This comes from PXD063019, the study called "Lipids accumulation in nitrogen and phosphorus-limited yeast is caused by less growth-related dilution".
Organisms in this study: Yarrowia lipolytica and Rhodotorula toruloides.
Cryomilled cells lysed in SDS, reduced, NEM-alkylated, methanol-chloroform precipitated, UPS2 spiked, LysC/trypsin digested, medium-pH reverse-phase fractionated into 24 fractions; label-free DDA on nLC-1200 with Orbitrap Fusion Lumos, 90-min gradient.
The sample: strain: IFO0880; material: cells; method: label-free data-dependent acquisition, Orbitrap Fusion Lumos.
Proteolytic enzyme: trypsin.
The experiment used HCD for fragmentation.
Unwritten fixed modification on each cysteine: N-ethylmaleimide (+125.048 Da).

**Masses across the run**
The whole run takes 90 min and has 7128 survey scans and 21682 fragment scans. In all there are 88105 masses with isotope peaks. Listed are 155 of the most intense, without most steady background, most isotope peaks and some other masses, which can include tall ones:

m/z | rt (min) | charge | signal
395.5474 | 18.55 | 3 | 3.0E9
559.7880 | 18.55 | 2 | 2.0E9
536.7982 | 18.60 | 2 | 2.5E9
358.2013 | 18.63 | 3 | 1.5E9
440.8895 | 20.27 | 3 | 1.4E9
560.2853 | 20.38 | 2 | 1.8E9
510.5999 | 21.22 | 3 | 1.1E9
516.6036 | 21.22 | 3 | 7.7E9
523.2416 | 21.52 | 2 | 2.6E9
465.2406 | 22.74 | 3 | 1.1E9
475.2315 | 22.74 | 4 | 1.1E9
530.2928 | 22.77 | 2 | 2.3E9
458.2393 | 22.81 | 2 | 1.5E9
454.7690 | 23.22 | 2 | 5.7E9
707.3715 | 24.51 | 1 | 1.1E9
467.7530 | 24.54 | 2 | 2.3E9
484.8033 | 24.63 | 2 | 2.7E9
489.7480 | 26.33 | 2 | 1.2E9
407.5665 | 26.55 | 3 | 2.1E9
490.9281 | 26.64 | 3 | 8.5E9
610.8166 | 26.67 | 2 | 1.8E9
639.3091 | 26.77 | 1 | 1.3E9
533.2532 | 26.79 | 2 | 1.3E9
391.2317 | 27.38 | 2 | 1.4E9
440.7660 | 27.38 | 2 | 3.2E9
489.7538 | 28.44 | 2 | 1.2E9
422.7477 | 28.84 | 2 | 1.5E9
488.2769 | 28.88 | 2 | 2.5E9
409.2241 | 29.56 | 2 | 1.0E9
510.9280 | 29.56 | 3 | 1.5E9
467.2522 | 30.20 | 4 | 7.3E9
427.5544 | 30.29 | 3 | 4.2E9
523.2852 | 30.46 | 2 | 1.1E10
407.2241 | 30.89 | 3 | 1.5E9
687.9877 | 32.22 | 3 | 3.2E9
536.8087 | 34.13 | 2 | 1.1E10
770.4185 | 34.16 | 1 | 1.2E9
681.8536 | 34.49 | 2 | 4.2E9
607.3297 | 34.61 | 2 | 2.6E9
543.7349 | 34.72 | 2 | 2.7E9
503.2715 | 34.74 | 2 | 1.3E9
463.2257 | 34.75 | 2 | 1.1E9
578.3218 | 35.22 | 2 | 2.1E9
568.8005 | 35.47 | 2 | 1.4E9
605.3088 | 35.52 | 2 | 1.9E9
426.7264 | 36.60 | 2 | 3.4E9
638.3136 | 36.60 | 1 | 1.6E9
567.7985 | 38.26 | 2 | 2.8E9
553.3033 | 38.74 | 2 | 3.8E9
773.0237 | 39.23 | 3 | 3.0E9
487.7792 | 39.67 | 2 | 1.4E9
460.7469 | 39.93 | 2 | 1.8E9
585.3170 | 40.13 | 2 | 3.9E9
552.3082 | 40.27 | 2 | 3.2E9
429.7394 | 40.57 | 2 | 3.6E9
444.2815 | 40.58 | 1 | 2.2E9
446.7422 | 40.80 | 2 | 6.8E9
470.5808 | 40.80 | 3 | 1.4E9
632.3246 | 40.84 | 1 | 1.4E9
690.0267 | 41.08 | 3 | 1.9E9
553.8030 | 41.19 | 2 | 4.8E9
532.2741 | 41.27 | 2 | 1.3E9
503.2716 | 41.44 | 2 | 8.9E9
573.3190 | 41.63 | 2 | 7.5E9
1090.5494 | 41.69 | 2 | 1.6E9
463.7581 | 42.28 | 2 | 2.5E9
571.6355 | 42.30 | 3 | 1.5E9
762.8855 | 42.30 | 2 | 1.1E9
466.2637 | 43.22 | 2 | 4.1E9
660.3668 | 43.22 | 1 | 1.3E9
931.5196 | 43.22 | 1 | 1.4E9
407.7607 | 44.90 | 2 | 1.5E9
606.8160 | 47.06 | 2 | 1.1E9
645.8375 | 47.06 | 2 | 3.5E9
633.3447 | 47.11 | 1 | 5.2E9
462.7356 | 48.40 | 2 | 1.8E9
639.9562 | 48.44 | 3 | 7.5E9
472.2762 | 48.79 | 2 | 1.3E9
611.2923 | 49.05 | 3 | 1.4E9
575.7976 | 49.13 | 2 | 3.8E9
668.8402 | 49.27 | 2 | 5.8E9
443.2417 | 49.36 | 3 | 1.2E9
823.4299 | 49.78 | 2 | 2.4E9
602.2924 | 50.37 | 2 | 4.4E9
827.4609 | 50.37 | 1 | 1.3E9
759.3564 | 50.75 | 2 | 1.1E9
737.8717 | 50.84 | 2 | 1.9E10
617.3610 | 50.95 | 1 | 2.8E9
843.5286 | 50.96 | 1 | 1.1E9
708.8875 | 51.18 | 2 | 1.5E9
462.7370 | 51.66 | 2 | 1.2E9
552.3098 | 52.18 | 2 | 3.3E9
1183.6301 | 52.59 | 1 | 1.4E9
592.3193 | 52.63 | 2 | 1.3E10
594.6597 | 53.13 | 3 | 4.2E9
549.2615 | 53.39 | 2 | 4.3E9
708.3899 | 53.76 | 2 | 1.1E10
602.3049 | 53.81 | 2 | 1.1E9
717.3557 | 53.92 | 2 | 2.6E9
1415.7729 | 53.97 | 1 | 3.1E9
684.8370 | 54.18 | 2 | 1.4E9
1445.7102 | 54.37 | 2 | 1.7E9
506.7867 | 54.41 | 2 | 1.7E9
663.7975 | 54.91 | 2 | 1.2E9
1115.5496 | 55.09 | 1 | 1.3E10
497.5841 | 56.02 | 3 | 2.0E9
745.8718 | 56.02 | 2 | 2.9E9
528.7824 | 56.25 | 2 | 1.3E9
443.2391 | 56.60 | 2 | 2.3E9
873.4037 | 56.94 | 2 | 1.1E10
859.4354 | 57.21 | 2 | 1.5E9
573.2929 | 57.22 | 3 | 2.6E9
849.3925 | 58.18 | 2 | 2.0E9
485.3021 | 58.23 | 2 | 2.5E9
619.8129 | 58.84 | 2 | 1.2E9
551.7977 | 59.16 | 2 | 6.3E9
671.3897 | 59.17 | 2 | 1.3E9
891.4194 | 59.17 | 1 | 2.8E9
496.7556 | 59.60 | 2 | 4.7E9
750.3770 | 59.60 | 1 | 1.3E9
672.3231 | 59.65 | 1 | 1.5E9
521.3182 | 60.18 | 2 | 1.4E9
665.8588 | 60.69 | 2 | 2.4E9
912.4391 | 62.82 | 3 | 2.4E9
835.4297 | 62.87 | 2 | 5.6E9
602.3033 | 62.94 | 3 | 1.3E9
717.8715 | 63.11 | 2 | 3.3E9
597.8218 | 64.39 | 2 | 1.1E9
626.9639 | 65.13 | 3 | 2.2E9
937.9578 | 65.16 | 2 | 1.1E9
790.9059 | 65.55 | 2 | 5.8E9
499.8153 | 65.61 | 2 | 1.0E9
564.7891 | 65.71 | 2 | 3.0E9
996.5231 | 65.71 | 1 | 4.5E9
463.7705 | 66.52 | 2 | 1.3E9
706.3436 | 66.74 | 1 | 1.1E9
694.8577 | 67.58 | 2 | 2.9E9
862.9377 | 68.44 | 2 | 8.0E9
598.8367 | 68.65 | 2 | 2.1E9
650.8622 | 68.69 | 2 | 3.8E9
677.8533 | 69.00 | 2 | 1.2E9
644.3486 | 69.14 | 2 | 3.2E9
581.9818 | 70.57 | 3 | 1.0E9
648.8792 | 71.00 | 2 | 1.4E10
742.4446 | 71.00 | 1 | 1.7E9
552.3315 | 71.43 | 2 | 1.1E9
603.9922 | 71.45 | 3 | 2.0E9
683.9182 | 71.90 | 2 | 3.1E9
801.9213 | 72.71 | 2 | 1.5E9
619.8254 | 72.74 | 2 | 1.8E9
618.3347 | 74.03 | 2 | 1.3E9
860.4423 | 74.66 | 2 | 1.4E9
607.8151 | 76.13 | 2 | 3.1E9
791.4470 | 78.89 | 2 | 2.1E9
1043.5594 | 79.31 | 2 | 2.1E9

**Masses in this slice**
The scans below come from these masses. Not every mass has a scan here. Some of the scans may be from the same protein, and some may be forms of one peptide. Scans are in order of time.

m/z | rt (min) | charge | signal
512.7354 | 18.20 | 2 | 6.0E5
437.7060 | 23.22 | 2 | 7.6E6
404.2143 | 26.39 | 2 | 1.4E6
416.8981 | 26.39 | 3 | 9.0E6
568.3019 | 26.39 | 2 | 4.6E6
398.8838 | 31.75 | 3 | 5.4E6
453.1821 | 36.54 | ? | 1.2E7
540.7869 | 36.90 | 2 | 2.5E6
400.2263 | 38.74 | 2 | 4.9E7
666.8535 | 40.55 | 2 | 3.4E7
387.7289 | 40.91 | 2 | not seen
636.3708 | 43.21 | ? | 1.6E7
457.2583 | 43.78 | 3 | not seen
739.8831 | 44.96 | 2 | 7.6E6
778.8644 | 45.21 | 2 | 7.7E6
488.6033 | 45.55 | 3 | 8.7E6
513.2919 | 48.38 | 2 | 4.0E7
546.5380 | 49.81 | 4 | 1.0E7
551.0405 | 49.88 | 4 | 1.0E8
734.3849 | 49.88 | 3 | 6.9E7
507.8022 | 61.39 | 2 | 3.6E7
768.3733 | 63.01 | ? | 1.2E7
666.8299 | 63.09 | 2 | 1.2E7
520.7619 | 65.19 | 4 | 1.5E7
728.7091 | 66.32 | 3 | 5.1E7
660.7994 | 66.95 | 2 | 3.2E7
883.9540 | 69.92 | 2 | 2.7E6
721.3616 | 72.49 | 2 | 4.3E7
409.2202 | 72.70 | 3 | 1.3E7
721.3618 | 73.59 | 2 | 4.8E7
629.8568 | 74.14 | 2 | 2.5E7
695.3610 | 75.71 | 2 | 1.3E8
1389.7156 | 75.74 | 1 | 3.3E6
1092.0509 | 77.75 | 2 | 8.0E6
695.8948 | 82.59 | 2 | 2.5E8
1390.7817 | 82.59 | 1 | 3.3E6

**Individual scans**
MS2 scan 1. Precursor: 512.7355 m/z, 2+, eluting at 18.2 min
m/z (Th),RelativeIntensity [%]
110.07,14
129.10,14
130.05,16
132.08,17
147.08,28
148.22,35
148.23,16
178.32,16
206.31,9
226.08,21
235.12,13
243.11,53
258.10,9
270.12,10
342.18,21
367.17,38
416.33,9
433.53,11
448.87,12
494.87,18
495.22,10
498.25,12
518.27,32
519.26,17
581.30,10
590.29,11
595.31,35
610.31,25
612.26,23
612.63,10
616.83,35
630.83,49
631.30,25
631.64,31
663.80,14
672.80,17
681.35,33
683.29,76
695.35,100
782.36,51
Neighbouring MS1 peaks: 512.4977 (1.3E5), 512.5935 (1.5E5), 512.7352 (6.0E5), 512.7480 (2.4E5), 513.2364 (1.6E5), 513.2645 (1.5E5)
First choice: NQVAMNPHN [confident, 99%]
Protein: Heat shock protein 70 family (AAT19DRAFT_9983, A0A2T0A1H5)
Fragment matches: y3 (367.17), y5 (612.26), y6 (683.29), y7 (782.36), b2 (243.11), b3 (342.18), b2-NH3 (226.08), H immonium (110.07)

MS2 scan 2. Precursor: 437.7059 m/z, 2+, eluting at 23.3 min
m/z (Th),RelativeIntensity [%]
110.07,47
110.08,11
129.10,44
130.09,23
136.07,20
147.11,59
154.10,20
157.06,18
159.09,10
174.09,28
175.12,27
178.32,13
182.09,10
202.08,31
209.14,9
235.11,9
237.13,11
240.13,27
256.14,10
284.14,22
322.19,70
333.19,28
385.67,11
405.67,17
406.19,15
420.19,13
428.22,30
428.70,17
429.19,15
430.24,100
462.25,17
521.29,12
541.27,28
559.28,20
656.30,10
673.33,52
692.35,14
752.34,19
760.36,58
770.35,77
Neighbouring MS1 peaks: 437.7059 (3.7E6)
First choice: NSNEPWK [confident, 99%]
Protein: Alpha-aminoadipate reductase (FGENESH: predicted gene_10.165, A0A0K3CL97)
Fragment matches: y1 (147.11), y2 (333.19), y3 (430.24), y4 (559.28), y5 (673.33), y6 (760.36), b2 (202.08), y1-H2O (129.10), y1-NH3 (130.09), y4-H2O (541.27), y5-NH3 (656.30), a2 (174.09), prec-H2O 2+ (428.70), prec-NH3 2+ (429.19), PW-CO internal (256.14), PW internal (284.14), W immonium (159.09)

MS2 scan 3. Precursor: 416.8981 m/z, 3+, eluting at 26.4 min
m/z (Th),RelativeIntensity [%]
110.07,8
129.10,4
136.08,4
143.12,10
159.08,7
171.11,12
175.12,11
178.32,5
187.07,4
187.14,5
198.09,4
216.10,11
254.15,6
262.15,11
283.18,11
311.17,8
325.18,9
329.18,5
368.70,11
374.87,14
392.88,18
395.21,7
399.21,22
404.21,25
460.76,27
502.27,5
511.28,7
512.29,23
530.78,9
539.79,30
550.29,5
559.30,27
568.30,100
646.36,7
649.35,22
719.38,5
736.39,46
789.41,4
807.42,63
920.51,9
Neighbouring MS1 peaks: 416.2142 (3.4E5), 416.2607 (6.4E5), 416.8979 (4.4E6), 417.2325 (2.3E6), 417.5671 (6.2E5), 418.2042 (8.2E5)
First choice: LGGTIASHLHSR [confident, 99%]
Protein: Gfd2/YDR514C-like C-terminal domain-containing protein (AAT19DRAFT_12851, A0A2T0ACV0)
Fragment matches: y1 (175.12), y2 (262.15), y3 (399.21), y4 (512.29), y5 (649.35), y5 2+ (325.18), y6 (736.39), y6 2+ (368.70), y7 (807.42), y7 2+ (404.21), y8 (920.51), y8 2+ (460.76), y9 2+ (511.28), y10 2+ (539.79), y11 2+ (568.30), b2 (171.11), b4 (329.18), y7-H2O (789.41), y7-H2O 2+ (395.21), y9-H2O 2+ (502.27), y10-H2O 2+ (530.78), y11-H2O 2+ (559.30), b4-H2O (311.17), b8-H2O (719.38), a2 (143.12), GT internal (159.08), GGT-H2O internal (198.09), GGT internal (216.10), H immonium (110.07)

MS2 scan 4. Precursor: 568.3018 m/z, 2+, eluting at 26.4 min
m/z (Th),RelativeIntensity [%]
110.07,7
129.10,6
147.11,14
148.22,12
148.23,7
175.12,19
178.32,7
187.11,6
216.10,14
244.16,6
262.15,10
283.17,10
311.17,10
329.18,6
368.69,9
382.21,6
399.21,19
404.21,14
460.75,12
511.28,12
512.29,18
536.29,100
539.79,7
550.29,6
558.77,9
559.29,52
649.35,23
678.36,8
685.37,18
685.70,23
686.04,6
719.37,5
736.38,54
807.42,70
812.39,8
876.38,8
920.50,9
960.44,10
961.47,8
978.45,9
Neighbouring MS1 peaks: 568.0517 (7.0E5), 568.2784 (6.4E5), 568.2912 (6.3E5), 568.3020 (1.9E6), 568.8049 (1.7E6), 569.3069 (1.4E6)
Against scan 3, this peptide measures about 113.08 Da lighter. The two peak together, so the shorter may have broken off the longer in the ion source. Recurring here: scan 3's y6, y6 2+, y7, y7 2+, y8, y8 2+, y9 2+ and y10 2+. Moved by the same mass: scan 3's b4 to 216.10 (b3 here).
First choice: GGTIASHLHSR [confident, 99%]
Protein: Gfd2/YDR514C-like C-terminal domain-containing protein (AAT19DRAFT_12851, A0A2T0ACV0)
Fragment matches: y1 (175.12), y2 (262.15), y3 (399.21), y4 (512.29), y5 (649.35), y6 (736.38), y6 2+ (368.69), y7 (807.42), y7 2+ (404.21), y8 (920.50), y8 2+ (460.75), y9 2+ (511.28), y10 2+ (539.79), b3 (216.10), b4 (329.18), b4-H2O (311.17), b5-H2O (382.21), b8-H2O (719.37), H immonium (110.07)

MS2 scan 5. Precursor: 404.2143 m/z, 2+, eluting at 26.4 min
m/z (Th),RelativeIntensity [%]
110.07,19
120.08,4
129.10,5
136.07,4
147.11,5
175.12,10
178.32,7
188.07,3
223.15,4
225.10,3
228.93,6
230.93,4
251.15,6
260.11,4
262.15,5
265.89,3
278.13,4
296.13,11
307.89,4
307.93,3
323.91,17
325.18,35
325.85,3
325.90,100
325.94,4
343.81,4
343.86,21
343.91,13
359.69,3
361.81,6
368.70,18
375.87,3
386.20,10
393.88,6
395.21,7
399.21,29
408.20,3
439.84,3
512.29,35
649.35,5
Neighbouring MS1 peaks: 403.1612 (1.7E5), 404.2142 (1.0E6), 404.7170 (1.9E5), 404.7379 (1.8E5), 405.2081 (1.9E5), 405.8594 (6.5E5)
Against scan 4, this peptide measures about 328.17 Da lighter. The two peak together, so the shorter may have broken off the longer in the ion source. Shared peaks include scan 4's y1, y2, y3, y4, y5 and y6 2+.
First choice: ASHLHSR [confident, 99%]
Protein: Gfd2/YDR514C-like C-terminal domain-containing protein (AAT19DRAFT_12851, A0A2T0ACV0)
Fragment matches: y1 (175.12), y2 (262.15), y3 (399.21), y4 (512.29), y5 (649.35), y5 2+ (325.18), y6 2+ (368.70), b3 (296.13), y6-H2O 2+ (359.69), b3-H2O (278.13), prec-H2O 2+ (395.21), HL-CO internal (223.15), SH internal (225.10), HL internal (251.15), H immonium (110.07)

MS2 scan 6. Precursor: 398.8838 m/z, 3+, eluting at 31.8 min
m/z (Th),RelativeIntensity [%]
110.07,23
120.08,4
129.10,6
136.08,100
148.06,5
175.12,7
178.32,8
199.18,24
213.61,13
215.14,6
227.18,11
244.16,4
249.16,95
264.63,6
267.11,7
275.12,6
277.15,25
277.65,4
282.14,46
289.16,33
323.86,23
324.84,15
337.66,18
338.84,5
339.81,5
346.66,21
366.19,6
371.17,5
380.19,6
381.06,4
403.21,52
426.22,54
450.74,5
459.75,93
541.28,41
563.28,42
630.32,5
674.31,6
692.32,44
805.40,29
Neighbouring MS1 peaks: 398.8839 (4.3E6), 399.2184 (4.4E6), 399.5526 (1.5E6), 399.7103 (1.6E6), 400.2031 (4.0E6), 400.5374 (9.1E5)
First choice: LYLLEHHGGR [confident, 99%]
Protein: RHTO0S10e06744g1_1 (RHTO0S_10e06744g, A0A061BE08)
Fragment matches: y1 (175.12), y3 (289.16), y4 (426.22), y4 2+ (213.61), y5 (563.28), y5 2+ (282.14), y6 (692.32), y6 2+ (346.66), y7 (805.40), y7 2+ (403.21), y8 2+ (459.75), y9 2+ (541.28), b2 (277.15), y6-H2O (674.31), y6-H2O 2+ (337.66), y8-H2O 2+ (450.74), a2 (249.16), LL-CO internal (199.18), LL internal (227.18), EH internal (267.11), HH internal (275.12), LEH internal (380.19), H immonium (110.07), Y immonium (136.08)

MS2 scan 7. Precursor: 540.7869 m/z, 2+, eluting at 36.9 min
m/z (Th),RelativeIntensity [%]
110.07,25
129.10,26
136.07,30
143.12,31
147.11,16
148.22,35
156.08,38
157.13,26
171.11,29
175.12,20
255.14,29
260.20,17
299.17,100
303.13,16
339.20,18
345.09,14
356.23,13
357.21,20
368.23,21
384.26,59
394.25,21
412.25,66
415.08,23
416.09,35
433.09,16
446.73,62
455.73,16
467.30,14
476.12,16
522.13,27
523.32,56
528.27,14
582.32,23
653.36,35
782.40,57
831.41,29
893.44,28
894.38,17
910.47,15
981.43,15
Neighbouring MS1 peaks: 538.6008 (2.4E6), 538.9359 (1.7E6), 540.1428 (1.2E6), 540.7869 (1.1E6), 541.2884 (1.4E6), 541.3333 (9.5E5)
First choice: VAQEADVIVH [confident, 99%]
Protein: Alpha-aminoadipate reductase (FGENESH: predicted gene_10.165, A0A0K3CL97)
Fragment matches: y1 (156.08), y2 (255.14), y3 (368.23), y4 (467.30), y5 (582.32), y6 (653.36), y7 (782.40), y8 (910.47), y8 2+ (455.73), b2 (171.11), b3 (299.17), y8-NH3 (893.44), y8-H2O 2+ (446.73), a2 (143.12), H immonium (110.07)

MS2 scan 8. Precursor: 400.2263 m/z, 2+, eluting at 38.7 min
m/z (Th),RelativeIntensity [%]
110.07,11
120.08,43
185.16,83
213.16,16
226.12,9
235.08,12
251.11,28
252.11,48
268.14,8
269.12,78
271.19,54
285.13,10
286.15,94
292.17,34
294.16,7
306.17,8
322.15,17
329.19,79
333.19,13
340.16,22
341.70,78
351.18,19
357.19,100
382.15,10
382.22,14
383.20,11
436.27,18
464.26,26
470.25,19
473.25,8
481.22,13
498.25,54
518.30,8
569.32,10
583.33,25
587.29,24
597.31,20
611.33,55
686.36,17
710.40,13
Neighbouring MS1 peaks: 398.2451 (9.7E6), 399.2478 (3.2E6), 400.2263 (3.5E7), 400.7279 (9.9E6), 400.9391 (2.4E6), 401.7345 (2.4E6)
First choice: LVNHFVA [confident, 99%]
Protein: Heat shock protein 70 family (AAT19DRAFT_9983, A0A2T0A1H5)
Fragment matches: y4 (473.25), y5 (587.29), y6 (686.36), b2 (213.16), b4 (464.26), b5 (611.33), b5 2+ (306.17), b6 (710.40), a2 (185.16), a4 (436.27), a5 (583.33), VNH internal (351.18), VNHF internal (498.25), H immonium (110.07), F immonium (120.08)

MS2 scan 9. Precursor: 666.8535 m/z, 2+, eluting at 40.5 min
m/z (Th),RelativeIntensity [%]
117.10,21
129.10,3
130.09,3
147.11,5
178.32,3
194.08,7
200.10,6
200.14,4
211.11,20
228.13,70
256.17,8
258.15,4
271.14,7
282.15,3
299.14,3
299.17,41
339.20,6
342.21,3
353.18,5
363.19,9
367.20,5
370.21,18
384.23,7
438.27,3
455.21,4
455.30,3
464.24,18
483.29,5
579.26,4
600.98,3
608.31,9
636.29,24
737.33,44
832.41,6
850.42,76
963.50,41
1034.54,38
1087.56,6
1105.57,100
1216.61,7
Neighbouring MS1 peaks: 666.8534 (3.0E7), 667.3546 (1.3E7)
First choice: VQAAILTGDTSEK [confident, 99%]
Protein: Heat shock protein 70 family (AAT19DRAFT_9983, A0A2T0A1H5)
Fragment matches: y1 (147.11), y3 (363.19), y4 (464.24), y5 (579.26), y6 (636.29), y7 (737.33), y8 (850.42), y9 (963.50), y10 (1034.54), y11 (1105.57), b2 (228.13), b3 (299.17), b4 (370.21), b5 (483.29), y1-H2O (129.10), y1-NH3 (130.09), y2-H2O (258.15), y8-H2O (832.41), y11-H2O (1087.56), y12-NH3 (1216.61), y12-H2O 2+ (608.31), b2-NH3 (211.11), b3-NH3 (282.15), b4-NH3 (353.18), a2 (200.14), a4 (342.21), a5 (455.30), QA internal (200.10), AAI internal (256.17), QAA internal (271.14), QAAI internal (384.23)

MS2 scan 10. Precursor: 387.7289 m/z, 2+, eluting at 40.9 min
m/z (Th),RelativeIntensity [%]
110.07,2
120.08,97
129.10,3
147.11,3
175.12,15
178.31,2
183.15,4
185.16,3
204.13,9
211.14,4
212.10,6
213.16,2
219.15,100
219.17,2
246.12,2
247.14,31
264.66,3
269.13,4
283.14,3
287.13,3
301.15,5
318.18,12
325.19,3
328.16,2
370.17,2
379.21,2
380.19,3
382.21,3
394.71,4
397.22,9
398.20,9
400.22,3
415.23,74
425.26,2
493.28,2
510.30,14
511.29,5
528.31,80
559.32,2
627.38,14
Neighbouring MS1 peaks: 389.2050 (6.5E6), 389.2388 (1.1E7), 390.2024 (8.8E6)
First choice: FVLPNGK [confident, 98%]
Protein: DNA polymerase (Rt10032_c01g0450, A0A511K7V3)
Fragment matches: y1 (147.11), y2 (204.13), y3 (318.18), y4 (415.23), y5 (528.31), y5 2+ (264.66), y6 (627.38), b2 (247.14), y1-H2O (129.10), y3-NH3 (301.15), y4-H2O (397.22), y4-NH3 (398.20), y5-NH3 (511.29), a2 (219.15), LP-CO internal (183.15), VL-CO internal (185.16), LP internal (211.14), PN internal (212.10), VL internal (213.16), PNG internal (269.13), LPN internal (325.19), LPNG internal (382.21), F immonium (120.08)

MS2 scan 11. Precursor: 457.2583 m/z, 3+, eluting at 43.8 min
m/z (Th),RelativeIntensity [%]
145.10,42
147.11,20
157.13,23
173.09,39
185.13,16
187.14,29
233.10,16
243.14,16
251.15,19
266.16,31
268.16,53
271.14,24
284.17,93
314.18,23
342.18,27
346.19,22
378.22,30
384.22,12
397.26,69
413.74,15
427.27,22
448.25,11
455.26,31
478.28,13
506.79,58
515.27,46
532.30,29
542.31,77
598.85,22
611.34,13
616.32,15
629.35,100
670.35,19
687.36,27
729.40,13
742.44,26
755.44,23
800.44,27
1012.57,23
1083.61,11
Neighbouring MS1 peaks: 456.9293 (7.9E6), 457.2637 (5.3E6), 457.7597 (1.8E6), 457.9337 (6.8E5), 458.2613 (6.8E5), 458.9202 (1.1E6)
First choice: TALGAGLRSAPQAR as its M+1 isotope [doubtful, 35%]
Protein: a variant or close relative of SURF1-like protein (FGENESH: predicted gene_5.424, A0A0K3CDM5), if the peptide is right
Fragment matches: y5 (542.31), y9 2+ (478.28), y11 (1083.61), y12 2+ (598.85), b2 (173.09), b3-H2O (268.16), a2 (145.10)

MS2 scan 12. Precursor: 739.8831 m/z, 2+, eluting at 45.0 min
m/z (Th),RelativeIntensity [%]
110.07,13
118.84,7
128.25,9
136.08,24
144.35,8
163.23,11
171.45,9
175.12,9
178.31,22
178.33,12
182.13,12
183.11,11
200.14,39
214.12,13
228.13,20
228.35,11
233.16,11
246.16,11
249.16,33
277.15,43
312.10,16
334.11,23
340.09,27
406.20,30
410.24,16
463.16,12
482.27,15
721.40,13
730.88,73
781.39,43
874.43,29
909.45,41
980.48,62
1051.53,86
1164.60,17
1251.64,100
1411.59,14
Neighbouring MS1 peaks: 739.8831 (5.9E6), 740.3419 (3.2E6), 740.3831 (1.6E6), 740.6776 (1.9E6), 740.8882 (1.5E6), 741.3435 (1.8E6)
First choice: QVSIAAQAETAYAR [confident, 99%]
Protein: DNA polymerase (Rt10032_c01g0450, A0A511K7V3)
Fragment matches: y1 (175.12), y2 (246.16), y7 (781.39), y8 (909.45), y9 (980.48), y10 (1051.53), y11 (1164.60), y12 (1251.64), b2 (228.13), b4-H2O (410.24), b5-NH3 (482.27), a2 (200.14), prec-H2O 2+ (730.88), Y immonium (136.08)

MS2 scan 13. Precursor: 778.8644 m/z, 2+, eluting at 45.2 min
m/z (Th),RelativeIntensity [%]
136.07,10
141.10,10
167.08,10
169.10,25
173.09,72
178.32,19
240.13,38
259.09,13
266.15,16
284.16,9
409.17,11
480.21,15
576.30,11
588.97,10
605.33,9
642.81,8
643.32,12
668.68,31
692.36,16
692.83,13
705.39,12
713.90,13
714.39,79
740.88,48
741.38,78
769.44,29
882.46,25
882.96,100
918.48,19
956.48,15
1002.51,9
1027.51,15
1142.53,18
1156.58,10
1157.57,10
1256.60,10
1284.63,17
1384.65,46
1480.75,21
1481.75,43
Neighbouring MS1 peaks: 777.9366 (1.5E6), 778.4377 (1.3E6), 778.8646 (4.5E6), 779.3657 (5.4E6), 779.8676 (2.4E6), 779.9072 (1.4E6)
First choice: KSEIFSTYADNQPG [confident, 99%]
Protein: Heat shock protein 70 family (AAT19DRAFT_9983, A0A2T0A1H5)
Fragment matches: y2 (173.09), b5 (605.33), b6 (692.36), b8 (956.48), b9 (1027.51), b10 (1142.53), b11 (1256.60), b12 (1384.65), b12 2+ (692.83), Y immonium (136.07)

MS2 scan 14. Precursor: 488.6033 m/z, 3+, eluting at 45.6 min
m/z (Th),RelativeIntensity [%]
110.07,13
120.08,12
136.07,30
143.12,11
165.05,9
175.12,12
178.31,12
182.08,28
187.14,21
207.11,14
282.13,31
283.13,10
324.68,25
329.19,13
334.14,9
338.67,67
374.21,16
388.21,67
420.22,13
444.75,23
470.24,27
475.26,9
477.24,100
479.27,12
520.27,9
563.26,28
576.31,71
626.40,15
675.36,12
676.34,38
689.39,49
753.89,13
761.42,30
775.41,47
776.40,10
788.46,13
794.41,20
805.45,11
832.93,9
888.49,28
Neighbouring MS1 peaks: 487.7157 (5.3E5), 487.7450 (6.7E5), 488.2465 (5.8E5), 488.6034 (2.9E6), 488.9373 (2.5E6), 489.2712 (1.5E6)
First choice: QS(-18.01)VHEIVLVGGSTR [tentative, 50%]; else QSVHE(-18.01)IVLVGGSTR [doubtful, 35%]
Protein: Heat shock protein 70 family (AAT19DRAFT_9983, A0A2T0A1H5)
Fragment matches under the best match: y1 (175.12), y4 (420.22), y5 (477.24), y6 (576.31), y7 (689.39), y8 (788.46), b5 (563.26), b5 2+ (282.13), b6 (676.34), b6 2+ (338.67), b7 (775.41), b7 2+ (388.21), b8 (888.49), b8 2+ (444.75), H immonium (110.07)

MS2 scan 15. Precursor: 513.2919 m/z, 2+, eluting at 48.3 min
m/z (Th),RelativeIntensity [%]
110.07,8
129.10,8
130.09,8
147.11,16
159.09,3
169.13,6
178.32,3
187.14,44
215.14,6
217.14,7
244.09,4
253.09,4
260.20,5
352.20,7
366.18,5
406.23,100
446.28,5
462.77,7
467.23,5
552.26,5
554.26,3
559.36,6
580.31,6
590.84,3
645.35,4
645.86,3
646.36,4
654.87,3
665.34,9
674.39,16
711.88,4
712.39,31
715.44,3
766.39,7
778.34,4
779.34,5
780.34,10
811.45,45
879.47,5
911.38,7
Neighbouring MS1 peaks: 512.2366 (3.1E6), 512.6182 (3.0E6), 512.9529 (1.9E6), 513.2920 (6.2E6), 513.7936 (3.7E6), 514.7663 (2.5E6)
First choice: TIHDIWLK [confident, 99%]
Protein: Alpha-aminoadipate reductase (FGENESH: predicted gene_10.165, A0A0K3CL97)
Fragment matches: y1 (147.11), y2 (260.20), y3 (446.28), y4 (559.36), y5 (674.39), y6 (811.45), y6 2+ (406.23), y7 2+ (462.77), b2 (215.14), b3 (352.20), b4 (467.23), b5 (580.31), b6 (766.39), b7 (879.47), y1-H2O (129.10), y1-NH3 (130.09), a2 (187.14), HD internal (253.09), IHD internal (366.18), HDIW internal (552.26), H immonium (110.07), W immonium (159.09)

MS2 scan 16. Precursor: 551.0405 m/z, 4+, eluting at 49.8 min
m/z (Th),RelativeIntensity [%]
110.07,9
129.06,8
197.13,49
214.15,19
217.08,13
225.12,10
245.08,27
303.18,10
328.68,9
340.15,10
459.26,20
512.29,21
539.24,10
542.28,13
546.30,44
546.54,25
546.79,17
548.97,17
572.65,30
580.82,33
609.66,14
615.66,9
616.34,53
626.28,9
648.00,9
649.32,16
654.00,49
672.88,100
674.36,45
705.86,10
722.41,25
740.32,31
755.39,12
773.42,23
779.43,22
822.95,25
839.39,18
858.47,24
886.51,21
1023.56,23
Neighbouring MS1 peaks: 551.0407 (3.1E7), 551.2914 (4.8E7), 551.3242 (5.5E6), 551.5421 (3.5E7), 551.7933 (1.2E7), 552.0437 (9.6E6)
First choice: QIDEASNVLAHHLVQSGVQR [confident, 99%]
Protein: Alpha-aminoadipate reductase (FGENESH: predicted gene_10.165, A0A0K3CL97)
Fragment matches: y2 (303.18), y4 (459.26), y5 (546.30), y6 (674.36), y7 (773.42), y8 (886.51), y9 (1023.56), y9 2+ (512.29), y10 2+ (580.82), y11 2+ (616.34), y12 2+ (672.88), y13 2+ (722.41), y14 2+ (779.43), y15 2+ (822.95), y15 3+ (548.97), y16 2+ (858.47), y16 3+ (572.65), y17 3+ (615.66), y18 3+ (654.00), y6-H2O 2+ (328.68), b2-NH3 (225.12), b3-NH3 (340.15), b5-H2O (539.24), b6-H2O (626.28), b7-H2O (740.32), b8-H2O (839.39), b12-H2O 2+ (649.32), b13-H2O 2+ (705.86), b14-H2O 2+ (755.39), a2 (214.15), prec-H2O 4+ (546.54), prec-NH3 4+ (546.79), DE-CO internal (217.08), DE internal (245.08), H immonium (110.07)

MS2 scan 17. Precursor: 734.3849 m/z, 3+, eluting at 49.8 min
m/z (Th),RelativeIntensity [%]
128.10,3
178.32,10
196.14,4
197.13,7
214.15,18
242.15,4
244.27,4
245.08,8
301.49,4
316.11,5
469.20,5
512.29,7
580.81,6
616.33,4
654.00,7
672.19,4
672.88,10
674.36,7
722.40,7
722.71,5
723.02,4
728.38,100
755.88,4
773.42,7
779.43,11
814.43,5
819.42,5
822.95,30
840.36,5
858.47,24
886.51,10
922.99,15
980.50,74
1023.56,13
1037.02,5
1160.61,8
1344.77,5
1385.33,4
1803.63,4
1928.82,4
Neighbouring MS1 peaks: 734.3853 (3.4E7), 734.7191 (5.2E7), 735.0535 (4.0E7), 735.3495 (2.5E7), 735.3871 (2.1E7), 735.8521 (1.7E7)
The same neutral mass as scan 16, in a different charge state and at about the same time. Recurring here: scan 16's y10 2+, y11 2+, y12 2+, y13 2+, y14 2+, y15 2+, y16 2+ and y18 3+.
First choice: QIDEASNVLAHHLVQSGVQR [confident, 99%]
Protein: Alpha-aminoadipate reductase (FGENESH: predicted gene_10.165, A0A0K3CL97)
Fragment matches: y6 (674.36), y7 (773.42), y8 (886.51), y9 (1023.56), y9 2+ (512.29), y10 (1160.61), y10 2+ (580.81), y11 2+ (616.33), y12 (1344.77), y12 2+ (672.88), y13 2+ (722.40), y14 2+ (779.43), y15 2+ (822.95), y16 2+ (858.47), y17 2+ (922.99), y18 2+ (980.50), y18 3+ (654.00), b2 (242.15), y15-NH3 2+ (814.43), b4-NH3 (469.20), b8-NH3 (840.36), b14-NH3 2+ (755.88), b15-H2O 2+ (819.42), a2 (214.15), prec-H2O 3+ (728.38), DE internal (245.08), DEA internal (316.11)

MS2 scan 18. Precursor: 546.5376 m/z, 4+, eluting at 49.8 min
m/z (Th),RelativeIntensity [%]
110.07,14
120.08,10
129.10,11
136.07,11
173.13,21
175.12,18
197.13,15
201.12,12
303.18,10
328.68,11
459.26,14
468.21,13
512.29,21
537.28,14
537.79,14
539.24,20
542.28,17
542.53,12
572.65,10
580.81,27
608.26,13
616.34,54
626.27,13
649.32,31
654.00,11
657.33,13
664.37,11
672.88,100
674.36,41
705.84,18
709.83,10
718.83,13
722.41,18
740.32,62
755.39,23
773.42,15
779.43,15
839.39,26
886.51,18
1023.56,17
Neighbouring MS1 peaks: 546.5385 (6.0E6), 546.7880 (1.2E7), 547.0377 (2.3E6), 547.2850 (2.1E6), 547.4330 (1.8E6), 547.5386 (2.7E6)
First choice: QIDEAS(-18.01)NVLAHHLVQSGVQR [tentative, 40%]; else QID(-18.01)EASNVLAHHLVQSGVQR [doubtful, 30%]; else QIDE(-18.01)ASNVLAHHLVQSGVQR [doubtful, 20%]
Protein: Alpha-aminoadipate reductase (FGENESH: predicted gene_10.165, A0A0K3CL97)
Fragment matches under the best match: y1 (175.12), y2 (303.18), y4 (459.26), y6 (674.36), y7 (773.42), y8 (886.51), y9 (1023.56), y9 2+ (512.29), y10 2+ (580.81), y11 2+ (616.34), y12 2+ (672.88), y13 2+ (722.41), y14 2+ (779.43), b6 (626.27), b7 (740.32), b8 (839.39), b12 2+ (649.32), b14 2+ (755.39), y6-NH3 (657.33), y6-H2O 2+ (328.68), y12-NH3 2+ (664.37), b4-H2O (468.21), b5-H2O (539.24), b6-H2O (608.26), prec-NH3 4+ (542.28), H immonium (110.07), prec-NH3 4+ iso1 (542.53)

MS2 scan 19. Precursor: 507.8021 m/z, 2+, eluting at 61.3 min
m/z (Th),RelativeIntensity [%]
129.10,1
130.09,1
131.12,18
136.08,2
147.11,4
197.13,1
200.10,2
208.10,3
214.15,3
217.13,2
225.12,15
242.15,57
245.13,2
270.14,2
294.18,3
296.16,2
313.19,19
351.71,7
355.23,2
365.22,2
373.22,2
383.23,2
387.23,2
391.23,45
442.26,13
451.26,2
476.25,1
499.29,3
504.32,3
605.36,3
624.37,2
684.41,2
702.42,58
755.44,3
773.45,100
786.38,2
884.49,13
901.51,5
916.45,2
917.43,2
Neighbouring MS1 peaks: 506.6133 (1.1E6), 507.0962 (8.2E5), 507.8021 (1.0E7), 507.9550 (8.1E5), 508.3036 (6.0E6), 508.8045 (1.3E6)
First choice: LQAPTIPFK [confident, 99%]
Protein: BY PROTMAP: gi|472586035|gb|EMS23577.1| nuclear GTP-binding protein [Rhodosporidium toruloides NP11] gi|647395562|emb|CDR37075.1| RHTO0S02e10440g1_1 [Rhodosporidium toruloides] (FGENESH: predicted gene_1.121, A0A0K3C720)
Fragment matches: y1 (147.11), y2 (294.18), y3 (391.23), y4 (504.32), y5 (605.36), y6 (702.42), y6 2+ (351.71), y7 (773.45), y7 2+ (387.23), y8 (901.51), y8 2+ (451.26), b2 (242.15), b3 (313.19), b6 (624.37), y1-H2O (129.10), y1-NH3 (130.09), y3-H2O (373.22), y6-H2O (684.41), y7-H2O (755.44), y8-NH3 (884.49), y8-H2O 2+ (442.26), b2-NH3 (225.12), b3-NH3 (296.16), a2 (214.15), prec-NH3 2+ (499.29), QA internal (200.10), PF-CO internal (217.13), PF internal (245.13), APT internal (270.14), APTI internal (383.23)

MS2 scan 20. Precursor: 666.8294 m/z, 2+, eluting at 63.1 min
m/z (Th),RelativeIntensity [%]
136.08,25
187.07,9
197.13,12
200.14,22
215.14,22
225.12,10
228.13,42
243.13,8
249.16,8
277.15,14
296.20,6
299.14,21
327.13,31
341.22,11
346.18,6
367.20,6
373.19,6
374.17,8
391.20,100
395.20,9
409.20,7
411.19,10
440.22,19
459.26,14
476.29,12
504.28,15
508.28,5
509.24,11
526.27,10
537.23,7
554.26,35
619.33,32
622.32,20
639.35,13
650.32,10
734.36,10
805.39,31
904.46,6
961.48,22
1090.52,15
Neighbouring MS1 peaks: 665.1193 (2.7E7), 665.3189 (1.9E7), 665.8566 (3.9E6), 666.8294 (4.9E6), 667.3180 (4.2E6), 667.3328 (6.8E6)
First choice: ELEGVAN(+0.98)PIMMK [confident, 99%]
Protein: Heat shock protein 70 family (AAT19DRAFT_9983, A0A2T0A1H5)
Fragment matches: y3 (409.20), y5 (619.33), y6 (734.36), y7 (805.39), y8 (904.46), y9 (961.48), y10 (1090.52), b2 (243.13), b2-H2O (225.12), b4-H2O (411.19), a2 (215.14), GVA internal (228.13)

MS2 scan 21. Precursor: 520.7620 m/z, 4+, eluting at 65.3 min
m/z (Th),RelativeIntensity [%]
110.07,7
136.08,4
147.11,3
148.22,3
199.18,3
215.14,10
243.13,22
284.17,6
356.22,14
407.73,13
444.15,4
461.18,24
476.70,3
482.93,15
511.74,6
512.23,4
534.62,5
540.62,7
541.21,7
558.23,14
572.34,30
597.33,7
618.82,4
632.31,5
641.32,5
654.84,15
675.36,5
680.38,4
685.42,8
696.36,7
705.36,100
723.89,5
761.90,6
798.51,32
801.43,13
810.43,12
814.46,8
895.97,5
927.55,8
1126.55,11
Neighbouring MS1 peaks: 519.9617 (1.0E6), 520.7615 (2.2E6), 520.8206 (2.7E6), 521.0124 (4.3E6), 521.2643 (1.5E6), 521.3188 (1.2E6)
First choice: MSAGNPLTDEDRIPWLHK [confident, 99%]
Protein: a variant or close relative of DNA polymerase (Rt10032_c01g0450, A0A511K7V3)
Fragment matches: y1 (147.11), y2 (284.17), y5 (680.38), y9 2+ (597.33), y10 2+ (654.84), y11 2+ (705.36), y12 2+ (761.90), y13 2+ (810.43), y13 3+ (540.62), y15 2+ (895.97), b5 (461.18), b6 (558.23), y11-H2O 2+ (696.36), y13-H2O 2+ (801.43), b5-NH3 (444.15), b6-NH3 (541.21), LT internal (215.14), H immonium (110.07)

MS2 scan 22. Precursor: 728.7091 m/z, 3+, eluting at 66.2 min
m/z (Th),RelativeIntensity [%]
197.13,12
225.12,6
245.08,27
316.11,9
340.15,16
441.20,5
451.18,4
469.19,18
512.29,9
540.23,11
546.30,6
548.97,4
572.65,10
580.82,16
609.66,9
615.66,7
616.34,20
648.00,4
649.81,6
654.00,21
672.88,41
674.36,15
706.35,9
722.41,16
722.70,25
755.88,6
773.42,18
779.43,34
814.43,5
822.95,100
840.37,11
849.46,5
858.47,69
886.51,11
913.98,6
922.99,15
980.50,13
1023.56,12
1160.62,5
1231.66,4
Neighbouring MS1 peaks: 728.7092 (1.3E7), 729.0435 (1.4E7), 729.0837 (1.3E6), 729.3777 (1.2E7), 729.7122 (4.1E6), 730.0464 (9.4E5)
Compared with scan 17, this peptide measures about 17.03 Da lighter. Shared peaks include scan 17's y12 2+, y13 2+, y14 2+, y15 2+, y16 2+, y17 2+, y18 2+ and y18 3+. Shifted by that mass: scan 17's b2 to 225.12.
First choice: (-17.03)-QIDEASNVLAHHLVQSGVQR [confident, 99%]
Protein: Alpha-aminoadipate reductase (FGENESH: predicted gene_10.165, A0A0K3CL97)
Fragment matches: y5 (546.30), y6 (674.36), y7 (773.42), y8 (886.51), y9 (1023.56), y9 2+ (512.29), y10 (1160.62), y10 2+ (580.82), y11 (1231.66), y11 2+ (616.34), y12 2+ (672.88), y13 2+ (722.41), y14 2+ (779.43), y15 2+ (822.95), y16 2+ (858.47), y17 2+ (922.99), y17 3+ (615.66), y18 2+ (980.50), y18 3+ (654.00), b2 (225.12), b3 (340.15), b4 (469.19), b5 (540.23), b8 (840.37), b12 2+ (649.81), b13 2+ (706.35), b14 2+ (755.88), y15-NH3 2+ (814.43), y16-H2O 2+ (849.46), y17-H2O 2+ (913.98), b4-H2O (451.18), a2 (197.13), a4 (441.20), prec-H2O 3+ (722.70), DE internal (245.08), DEA internal (316.11)

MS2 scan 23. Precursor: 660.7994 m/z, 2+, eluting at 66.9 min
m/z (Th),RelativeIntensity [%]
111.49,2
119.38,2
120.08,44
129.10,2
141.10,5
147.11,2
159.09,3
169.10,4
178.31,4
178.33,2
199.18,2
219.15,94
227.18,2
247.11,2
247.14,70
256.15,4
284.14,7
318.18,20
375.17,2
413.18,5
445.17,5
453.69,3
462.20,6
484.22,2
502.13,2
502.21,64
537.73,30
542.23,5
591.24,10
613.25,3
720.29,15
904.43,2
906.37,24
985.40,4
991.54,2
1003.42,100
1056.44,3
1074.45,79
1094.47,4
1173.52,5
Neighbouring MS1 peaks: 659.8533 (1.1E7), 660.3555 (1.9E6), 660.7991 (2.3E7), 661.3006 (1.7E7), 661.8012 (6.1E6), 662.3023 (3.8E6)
First choice: FVAPWEESCK [confident, 99%]
Protein: RHTO0S11e00320g1_1 (RHTO0S_11e00320g, A0A061BES2)
Fragment matches: y1 (147.11), y2 (375.17), y3 (462.20), y4 (591.24), y5 (720.29), y6 (906.37), y6 2+ (453.69), y7 (1003.42), y7 2+ (502.21), y8 (1074.45), y8 2+ (537.73), y9 (1173.52), b2 (247.14), b3 (318.18), y1-H2O (129.10), y3-NH3 (445.17), y7-H2O (985.40), y8-H2O (1056.44), a2 (219.15), AP-CO internal (141.10), AP internal (169.10), PW-CO internal (256.15), PW internal (284.14), PWE internal (413.18), APWE internal (484.22), PWEE internal (542.23), F immonium (120.08), W immonium (159.09)

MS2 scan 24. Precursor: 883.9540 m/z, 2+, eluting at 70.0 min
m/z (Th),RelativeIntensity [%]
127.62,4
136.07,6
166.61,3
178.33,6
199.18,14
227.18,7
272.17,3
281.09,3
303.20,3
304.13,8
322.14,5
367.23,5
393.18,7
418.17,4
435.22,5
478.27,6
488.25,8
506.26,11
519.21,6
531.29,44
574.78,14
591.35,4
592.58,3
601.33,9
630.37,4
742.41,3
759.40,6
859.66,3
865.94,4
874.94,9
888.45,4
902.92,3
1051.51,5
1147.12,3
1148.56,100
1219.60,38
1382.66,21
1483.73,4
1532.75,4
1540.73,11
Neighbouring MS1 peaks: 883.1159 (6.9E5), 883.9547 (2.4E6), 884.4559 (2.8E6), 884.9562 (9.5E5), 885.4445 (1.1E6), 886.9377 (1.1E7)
First choice: LLGTYAPYEEVPMGVK [confident, 99%]
Protein: Nuclear protein localization protein 4 (FGENESH: predicted gene_5.333, A0A0K3CED4)
Fragment matches: y3 (303.20), y5 (531.29), y6 (630.37), y8 (888.45), y9 (1051.51), y10 (1148.56), y10 2+ (574.78), y11 (1219.60), y12 (1382.66), y14 (1540.73), b2 (227.18), b4-H2O (367.23), b6-H2O (601.33), a2 (199.18), prec-H2O 2+ (874.94), GTY-H2O internal (304.13), GTY internal (322.14), GTYA internal (393.18), LGTY internal (435.22), PYEE internal (519.21), Y immonium (136.07)

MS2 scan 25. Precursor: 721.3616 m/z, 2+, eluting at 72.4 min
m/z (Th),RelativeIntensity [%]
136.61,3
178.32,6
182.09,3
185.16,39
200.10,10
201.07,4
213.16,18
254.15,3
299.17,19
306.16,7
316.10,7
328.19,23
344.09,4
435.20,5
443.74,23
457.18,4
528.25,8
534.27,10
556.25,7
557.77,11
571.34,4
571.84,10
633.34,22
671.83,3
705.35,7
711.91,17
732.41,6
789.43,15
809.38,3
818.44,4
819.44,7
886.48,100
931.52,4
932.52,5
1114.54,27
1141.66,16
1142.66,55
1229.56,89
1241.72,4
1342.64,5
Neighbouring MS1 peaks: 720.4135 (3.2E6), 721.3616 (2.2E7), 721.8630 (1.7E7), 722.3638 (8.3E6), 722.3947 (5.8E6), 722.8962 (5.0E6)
First choice: VLDCPGVVVEMR [confident, 99%]
Protein: BY PROTMAP: gi|472586035|gb|EMS23577.1| nuclear GTP-binding protein [Rhodosporidium toruloides NP11] gi|647395562|emb|CDR37075.1| RHTO0S02e10440g1_1 [Rhodosporidium toruloides] (FGENESH: predicted gene_1.121, A0A0K3C720)
Fragment matches: y2 (306.16), y3 (435.20), y4 (534.27), y5 (633.34), y6 (732.41), y7 (789.43), y8 (886.48), y8 2+ (443.74), y9 (1114.54), y9 2+ (557.77), y10 (1229.56), y11 (1342.64), y11 2+ (671.83), b2 (213.16), b3 (328.19), b4 (556.25), b7 (809.38), a2 (185.16), a4 (528.25), PGV internal (254.15), DC-CO internal (316.10), DC internal (344.09), LDC internal (457.18)
Likely also present: QAVPLLIATDVGSR, 2+, precursor 720.41. Ions: b2 (200.10), b3 (299.17), y7 (705.35), y8 (818.44), y9 (931.52), y11 (1141.66)

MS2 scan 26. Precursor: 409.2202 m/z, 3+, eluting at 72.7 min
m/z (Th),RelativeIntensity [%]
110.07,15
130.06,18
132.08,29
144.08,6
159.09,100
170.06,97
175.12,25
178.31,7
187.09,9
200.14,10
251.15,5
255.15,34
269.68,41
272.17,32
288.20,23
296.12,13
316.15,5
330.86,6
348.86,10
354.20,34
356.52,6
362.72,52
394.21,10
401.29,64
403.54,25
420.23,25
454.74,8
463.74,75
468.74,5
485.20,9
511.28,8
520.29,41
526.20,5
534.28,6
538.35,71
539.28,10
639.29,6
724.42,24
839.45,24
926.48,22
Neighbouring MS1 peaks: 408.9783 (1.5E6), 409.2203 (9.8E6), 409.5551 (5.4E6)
First choice: WLSDWHLLR [confident, 99%]
Protein: Nuclear protein localization protein 4 (FGENESH: predicted gene_5.333, A0A0K3CED4)
Fragment matches: y1 (175.12), y2 (288.20), y3 (401.29), y4 (538.35), y4 2+ (269.68), y5 (724.42), y5 2+ (362.72), y6 (839.45), y6 2+ (420.23), y7 (926.48), y7 2+ (463.74), y8 2+ (520.29), y5-NH3 2+ (354.20), y7-H2O 2+ (454.74), y8-H2O 2+ (511.28), a2 (272.17), prec-NH3 3+ (403.54), HL internal (251.15), LSD internal (316.15), SDWH internal (526.20), H immonium (110.07), W immonium (159.09)

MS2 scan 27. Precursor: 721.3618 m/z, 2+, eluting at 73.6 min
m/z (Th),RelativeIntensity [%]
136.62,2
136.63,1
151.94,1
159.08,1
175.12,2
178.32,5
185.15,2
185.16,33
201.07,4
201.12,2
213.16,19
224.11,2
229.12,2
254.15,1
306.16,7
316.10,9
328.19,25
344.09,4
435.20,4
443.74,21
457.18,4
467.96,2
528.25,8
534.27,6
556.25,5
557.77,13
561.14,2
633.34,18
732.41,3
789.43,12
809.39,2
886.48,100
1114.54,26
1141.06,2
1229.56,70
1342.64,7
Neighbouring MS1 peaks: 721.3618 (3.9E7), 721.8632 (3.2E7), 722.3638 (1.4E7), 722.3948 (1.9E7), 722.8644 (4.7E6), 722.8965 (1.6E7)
The same precursor as scan 25. Shared peaks include that scan's y6, y7, y8, y8 2+, y9, y9 2+, y10 and y11.
First choice: VLDCPGVVVEMR [confident, 99%]
Protein: BY PROTMAP: gi|472586035|gb|EMS23577.1| nuclear GTP-binding protein [Rhodosporidium toruloides NP11] gi|647395562|emb|CDR37075.1| RHTO0S02e10440g1_1 [Rhodosporidium toruloides] (FGENESH: predicted gene_1.121, A0A0K3C720)
Fragment matches: y1 (175.12), y2 (306.16), y3 (435.20), y4 (534.27), y5 (633.34), y6 (732.41), y7 (789.43), y8 (886.48), y8 2+ (443.74), y9 (1114.54), y9 2+ (557.77), y10 (1229.56), y11 (1342.64), b2 (213.16), b3 (328.19), b4 (556.25), b7 (809.39), a2 (185.16), a4 (528.25), LD-CO internal (201.12), LD internal (229.12), PGV internal (254.15), DC-CO internal (316.10), DC internal (344.09), LDC internal (457.18)

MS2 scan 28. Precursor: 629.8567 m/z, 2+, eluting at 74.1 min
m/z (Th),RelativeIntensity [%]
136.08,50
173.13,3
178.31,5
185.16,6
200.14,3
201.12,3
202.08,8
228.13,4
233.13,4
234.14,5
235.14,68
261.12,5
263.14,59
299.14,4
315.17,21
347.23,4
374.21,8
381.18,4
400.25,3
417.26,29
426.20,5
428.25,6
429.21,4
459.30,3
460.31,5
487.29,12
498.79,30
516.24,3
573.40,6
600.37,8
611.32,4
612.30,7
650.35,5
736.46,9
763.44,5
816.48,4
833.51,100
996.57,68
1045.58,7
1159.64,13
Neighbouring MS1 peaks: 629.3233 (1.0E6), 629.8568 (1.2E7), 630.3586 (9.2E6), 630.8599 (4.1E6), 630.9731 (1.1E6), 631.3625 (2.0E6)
First choice: VYYPYLLISK [confident, 99%]
Protein: a variant or close relative of DNA polymerase (Rt10032_c01g0450, A0A511K7V3)
Fragment matches: y2 (234.14), y3 (347.23), y4 (460.31), y5 (573.40), y6 (736.46), y7 (833.51), y7 2+ (417.26), y8 (996.57), y8 2+ (498.79), y9 (1159.64), b2 (263.14), b3 (426.20), y7-NH3 (816.48), a2 (235.14), IS-CO internal (173.13), IS internal (201.12), YP-CO internal (233.13), YP internal (261.12), PYL internal (374.21), PYLL internal (487.29), PYLLI internal (600.37), Y immonium (136.08)

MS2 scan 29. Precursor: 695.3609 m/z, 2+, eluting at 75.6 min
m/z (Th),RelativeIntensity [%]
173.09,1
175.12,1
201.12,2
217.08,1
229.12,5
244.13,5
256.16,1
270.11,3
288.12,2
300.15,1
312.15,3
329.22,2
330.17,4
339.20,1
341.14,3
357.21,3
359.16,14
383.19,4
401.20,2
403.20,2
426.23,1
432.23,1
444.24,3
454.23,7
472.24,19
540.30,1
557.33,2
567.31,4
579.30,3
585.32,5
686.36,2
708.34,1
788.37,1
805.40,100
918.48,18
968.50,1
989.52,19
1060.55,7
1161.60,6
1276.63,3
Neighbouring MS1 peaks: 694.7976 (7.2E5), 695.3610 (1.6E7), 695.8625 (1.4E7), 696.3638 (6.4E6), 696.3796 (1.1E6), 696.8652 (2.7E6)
First choice: IDTAAIPEFAWR [confident, 99%]
Protein: SURF1-like protein (FGENESH: predicted gene_5.424, A0A0K3CDM5)
Fragment matches: y1 (175.12), y3 (432.23), y4 (579.30), y5 (708.34), y6 (805.40), y6 2+ (403.20), y7 (918.48), y8 (989.52), y9 (1060.55), y10 (1161.60), y11 (1276.63), b2 (229.12), b3 (330.17), b4 (401.20), b5 (472.24), b6 (585.32), y6-NH3 (788.37), b3-H2O (312.15), b4-H2O (383.19), b5-H2O (454.23), b6-H2O (567.31), a2 (201.12), a5 (444.24), a6 (557.33), prec-H2O 2+ (686.36), TA internal (173.09), DT internal (217.08), TAA internal (244.13), AAI internal (256.16), DTA-H2O internal (270.11), DTA internal (288.12), TAAI internal (357.21), DTAA internal (359.16)

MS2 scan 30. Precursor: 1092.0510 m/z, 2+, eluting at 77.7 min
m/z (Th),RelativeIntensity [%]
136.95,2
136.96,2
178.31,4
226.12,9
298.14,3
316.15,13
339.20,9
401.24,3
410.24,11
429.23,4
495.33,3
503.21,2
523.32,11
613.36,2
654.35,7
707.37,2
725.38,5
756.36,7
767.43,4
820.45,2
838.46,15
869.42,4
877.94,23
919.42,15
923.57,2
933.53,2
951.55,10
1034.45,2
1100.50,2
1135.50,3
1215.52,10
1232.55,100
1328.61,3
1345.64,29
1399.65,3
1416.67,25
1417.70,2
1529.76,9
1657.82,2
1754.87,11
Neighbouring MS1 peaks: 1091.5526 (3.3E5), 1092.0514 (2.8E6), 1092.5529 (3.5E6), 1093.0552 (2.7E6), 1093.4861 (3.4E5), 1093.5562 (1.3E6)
First choice: LSDLPQLALPTDYPRPSGEN [confident, 99%]
Protein: Alpha-aminoadipate reductase (FGENESH: predicted gene_10.165, A0A0K3CL97)
Fragment matches: y5 (503.21), y7 (756.36), y8 (919.42), y9 (1034.45), y10 (1135.50), y11 (1232.55), y12 (1345.64), y13 (1416.67), y14 (1529.76), y15 (1657.82), y16 (1754.87), y16 2+ (877.94), b3 (316.15), b4 (429.23), b6 (654.35), b7 (767.43), b8 (838.46), b9 (951.55), y11-NH3 (1215.52), y12-NH3 (1328.61), y13-NH3 (1399.65), y16-NH3 2+ (869.42), b3-H2O (298.14), b8-H2O (820.45), b9-H2O (933.53), a4 (401.24), PQ internal (226.12), LPQ internal (339.20), PQLA internal (410.24), PQLAL internal (523.32)

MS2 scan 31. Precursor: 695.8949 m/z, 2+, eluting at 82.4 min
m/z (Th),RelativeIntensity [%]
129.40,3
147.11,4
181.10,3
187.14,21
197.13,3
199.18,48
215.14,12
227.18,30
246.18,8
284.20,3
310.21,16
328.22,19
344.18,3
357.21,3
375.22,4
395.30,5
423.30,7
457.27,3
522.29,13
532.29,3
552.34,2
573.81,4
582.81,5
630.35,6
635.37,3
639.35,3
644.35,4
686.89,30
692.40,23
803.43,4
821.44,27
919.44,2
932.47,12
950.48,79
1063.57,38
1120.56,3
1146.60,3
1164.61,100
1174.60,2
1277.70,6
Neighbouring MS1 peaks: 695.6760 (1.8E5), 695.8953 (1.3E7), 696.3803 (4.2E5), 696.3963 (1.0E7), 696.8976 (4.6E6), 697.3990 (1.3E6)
First choice: LLTIEEGIFEVK [confident, 99%]
Protein: Heat shock protein 70 family (AAT19DRAFT_9983, A0A2T0A1H5)
Fragment matches: y1 (147.11), y2 (246.18), y3 (375.22), y4 (522.29), y5 (635.37), y6 (692.40), y7 (821.44), y8 (950.48), y9 (1063.57), y9 2+ (532.29), y10 (1164.61), y10 2+ (582.81), y11 (1277.70), y11 2+ (639.35), b2 (227.18), b3 (328.22), y3-H2O (357.21), y7-H2O (803.43), y8-H2O (932.47), y10-H2O (1146.60), y10-H2O 2+ (573.81), y11-H2O 2+ (630.35), b3-H2O (310.21), b4-H2O (423.30), b5-H2O (552.34), a2 (199.18), prec-H2O 2+ (686.89), LT-CO internal (187.14), LT-H2O internal (197.13), LT internal (215.14), TIE internal (344.18), LTIE internal (457.27)

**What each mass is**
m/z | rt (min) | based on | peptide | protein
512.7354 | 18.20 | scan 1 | NQVAMNPHN | Heat shock protein 70 family (A0A2T0A1H5)
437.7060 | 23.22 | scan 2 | NSNEPWK | Alpha-aminoadipate reductase (A0A0K3CL97)
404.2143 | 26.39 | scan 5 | ASHLHSR | Gfd2/YDR514C-like C-terminal domain-containing protein (A0A2T0ACV0)
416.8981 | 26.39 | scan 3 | LGGTIASHLHSR | Gfd2/YDR514C-like C-terminal domain-containing protein (A0A2T0ACV0)
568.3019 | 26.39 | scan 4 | GGTIASHLHSR | Gfd2/YDR514C-like C-terminal domain-containing protein (A0A2T0ACV0)
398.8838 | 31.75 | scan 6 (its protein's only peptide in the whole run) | LYLLEHHGGR | RHTO0S10e06744g1_1 (A0A061BE08) (rests on one peptide)
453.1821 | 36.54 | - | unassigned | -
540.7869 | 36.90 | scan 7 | VAQEADVIVH | Alpha-aminoadipate reductase (A0A0K3CL97)
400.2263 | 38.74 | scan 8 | LVNHFVA | Heat shock protein 70 family (A0A2T0A1H5)
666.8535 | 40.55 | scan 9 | VQAAILTGDTSEK | Heat shock protein 70 family (A0A2T0A1H5)
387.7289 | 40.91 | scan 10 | FVLPNGK | DNA polymerase (A0A511K7V3)
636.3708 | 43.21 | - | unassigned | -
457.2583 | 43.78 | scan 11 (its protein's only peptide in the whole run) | TALGAGLRSAPQAR as its M+1 isotope (only a guess) | a variant or close relative of SURF1-like protein (A0A0K3CDM5), if the peptide is right (rests on one peptide)
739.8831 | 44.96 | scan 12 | QVSIAAQAETAYAR | DNA polymerase (A0A511K7V3)
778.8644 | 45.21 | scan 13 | KSEIFSTYADNQPG | Heat shock protein 70 family (A0A2T0A1H5)
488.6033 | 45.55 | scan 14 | QS(-18.01)VHEIVLVGGSTR (site uncertain) | Heat shock protein 70 family (A0A2T0A1H5)
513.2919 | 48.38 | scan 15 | TIHDIWLK | Alpha-aminoadipate reductase (A0A0K3CL97)
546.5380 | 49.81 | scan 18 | QIDEAS(-18.01)NVLAHHLVQSGVQR (site uncertain) | Alpha-aminoadipate reductase (A0A0K3CL97)
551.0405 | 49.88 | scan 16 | QIDEASNVLAHHLVQSGVQR | Alpha-aminoadipate reductase (A0A0K3CL97)
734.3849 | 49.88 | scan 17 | QIDEASNVLAHHLVQSGVQR | Alpha-aminoadipate reductase (A0A0K3CL97)
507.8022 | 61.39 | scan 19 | LQAPTIPFK | BY PROTMAP: gi|472586035|gb|EMS23577.1| nuclear GTP-binding protein [Rhodosporidium toruloides NP11] gi|647395562|emb|CDR37075.1| RHTO0S02e10440g1_1 [Rhodosporidium toruloides] (A0A0K3C720)
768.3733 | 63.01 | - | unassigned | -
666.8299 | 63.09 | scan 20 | ELEGVAN(+0.98)PIMMK | Heat shock protein 70 family (A0A2T0A1H5)
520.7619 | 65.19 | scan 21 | MSAGNPLTDEDRIPWLHK | a variant or close relative of DNA polymerase (A0A511K7V3)
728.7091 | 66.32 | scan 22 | (-17.03)-QIDEASNVLAHHLVQSGVQR | Alpha-aminoadipate reductase (A0A0K3CL97)
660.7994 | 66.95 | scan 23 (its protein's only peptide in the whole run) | FVAPWEESCK | RHTO0S11e00320g1_1 (A0A061BES2) (rests on one peptide)
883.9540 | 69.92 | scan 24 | LLGTYAPYEEVPMGVK | Nuclear protein localization protein 4 (A0A0K3CED4)
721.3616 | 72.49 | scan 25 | VLDCPGVVVEMR | BY PROTMAP: gi|472586035|gb|EMS23577.1| nuclear GTP-binding protein [Rhodosporidium toruloides NP11] gi|647395562|emb|CDR37075.1| RHTO0S02e10440g1_1 [Rhodosporidium toruloides] (A0A0K3C720)
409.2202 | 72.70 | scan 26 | WLSDWHLLR | Nuclear protein localization protein 4 (A0A0K3CED4)
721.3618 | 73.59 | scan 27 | VLDCPGVVVEMR | BY PROTMAP: gi|472586035|gb|EMS23577.1| nuclear GTP-binding protein [Rhodosporidium toruloides NP11] gi|647395562|emb|CDR37075.1| RHTO0S02e10440g1_1 [Rhodosporidium toruloides] (A0A0K3C720)
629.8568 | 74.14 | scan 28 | VYYPYLLISK | a variant or close relative of DNA polymerase (A0A511K7V3)
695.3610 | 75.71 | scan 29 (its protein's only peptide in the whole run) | IDTAAIPEFAWR | SURF1-like protein (A0A0K3CDM5) (rests on one peptide)
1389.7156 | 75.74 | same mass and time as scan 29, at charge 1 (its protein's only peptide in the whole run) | IDTAAIPEFAWR | SURF1-like protein (A0A0K3CDM5) (rests on one peptide)
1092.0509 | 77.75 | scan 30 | LSDLPQLALPTDYPRPSGEN | Alpha-aminoadipate reductase (A0A0K3CL97)
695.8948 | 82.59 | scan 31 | LLTIEEGIFEVK | Heat shock protein 70 family (A0A2T0A1H5)
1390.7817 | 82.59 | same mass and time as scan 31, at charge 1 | LLTIEEGIFEVK | Heat shock protein 70 family (A0A2T0A1H5)

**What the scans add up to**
- Scans 1, 8, 9, 13, 14, 20 and 31: 7 peptides of Heat shock protein 70 family (AAT19DRAFT_9983, A0A2T0A1H5). These scans cover residues 56-64, 208-219, 236-242, 328-341, 374-386, 423-436 and 596-607 of its 663 residues.
- Scans 2, 7, 15, 16, 17, 18, 22 and 30: 5 peptides of Alpha-aminoadipate reductase (FGENESH: predicted gene_10.165, A0A0K3CL97). These scans cover residues 14-33, 379-398, 769-775, 970-977 and 1180-1189 of its 1504 residues.
- Scans 3, 4 and 5: 3 peptides of Gfd2/YDR514C-like C-terminal domain-containing protein (AAT19DRAFT_12851, A0A2T0ACV0). These scans cover residues 158-169 of its 508 residues.
- Scans 10, 12, 21 and 28: 4 peptides of DNA polymerase (Rt10032_c01g0450, A0A511K7V3) or of its close relatives.
- Scans 19, 25 and 27: 2 peptides of BY PROTMAP: gi|472586035|gb|EMS23577.1| nuclear GTP-binding protein [Rhodosporidium toruloides NP11] gi|647395562|emb|CDR37075.1| RHTO0S02e10440g1_1 [Rhodosporidium toruloides] (FGENESH: predicted gene_1.121, A0A0K3C720). These scans cover residues 206-214 and 321-332 of its 727 residues.
- Scans 24 and 26: 2 peptides of Nuclear protein localization protein 4 (FGENESH: predicted gene_5.333, A0A0K3CED4). These scans cover residues 300-315 and 588-596 of its 745 residues.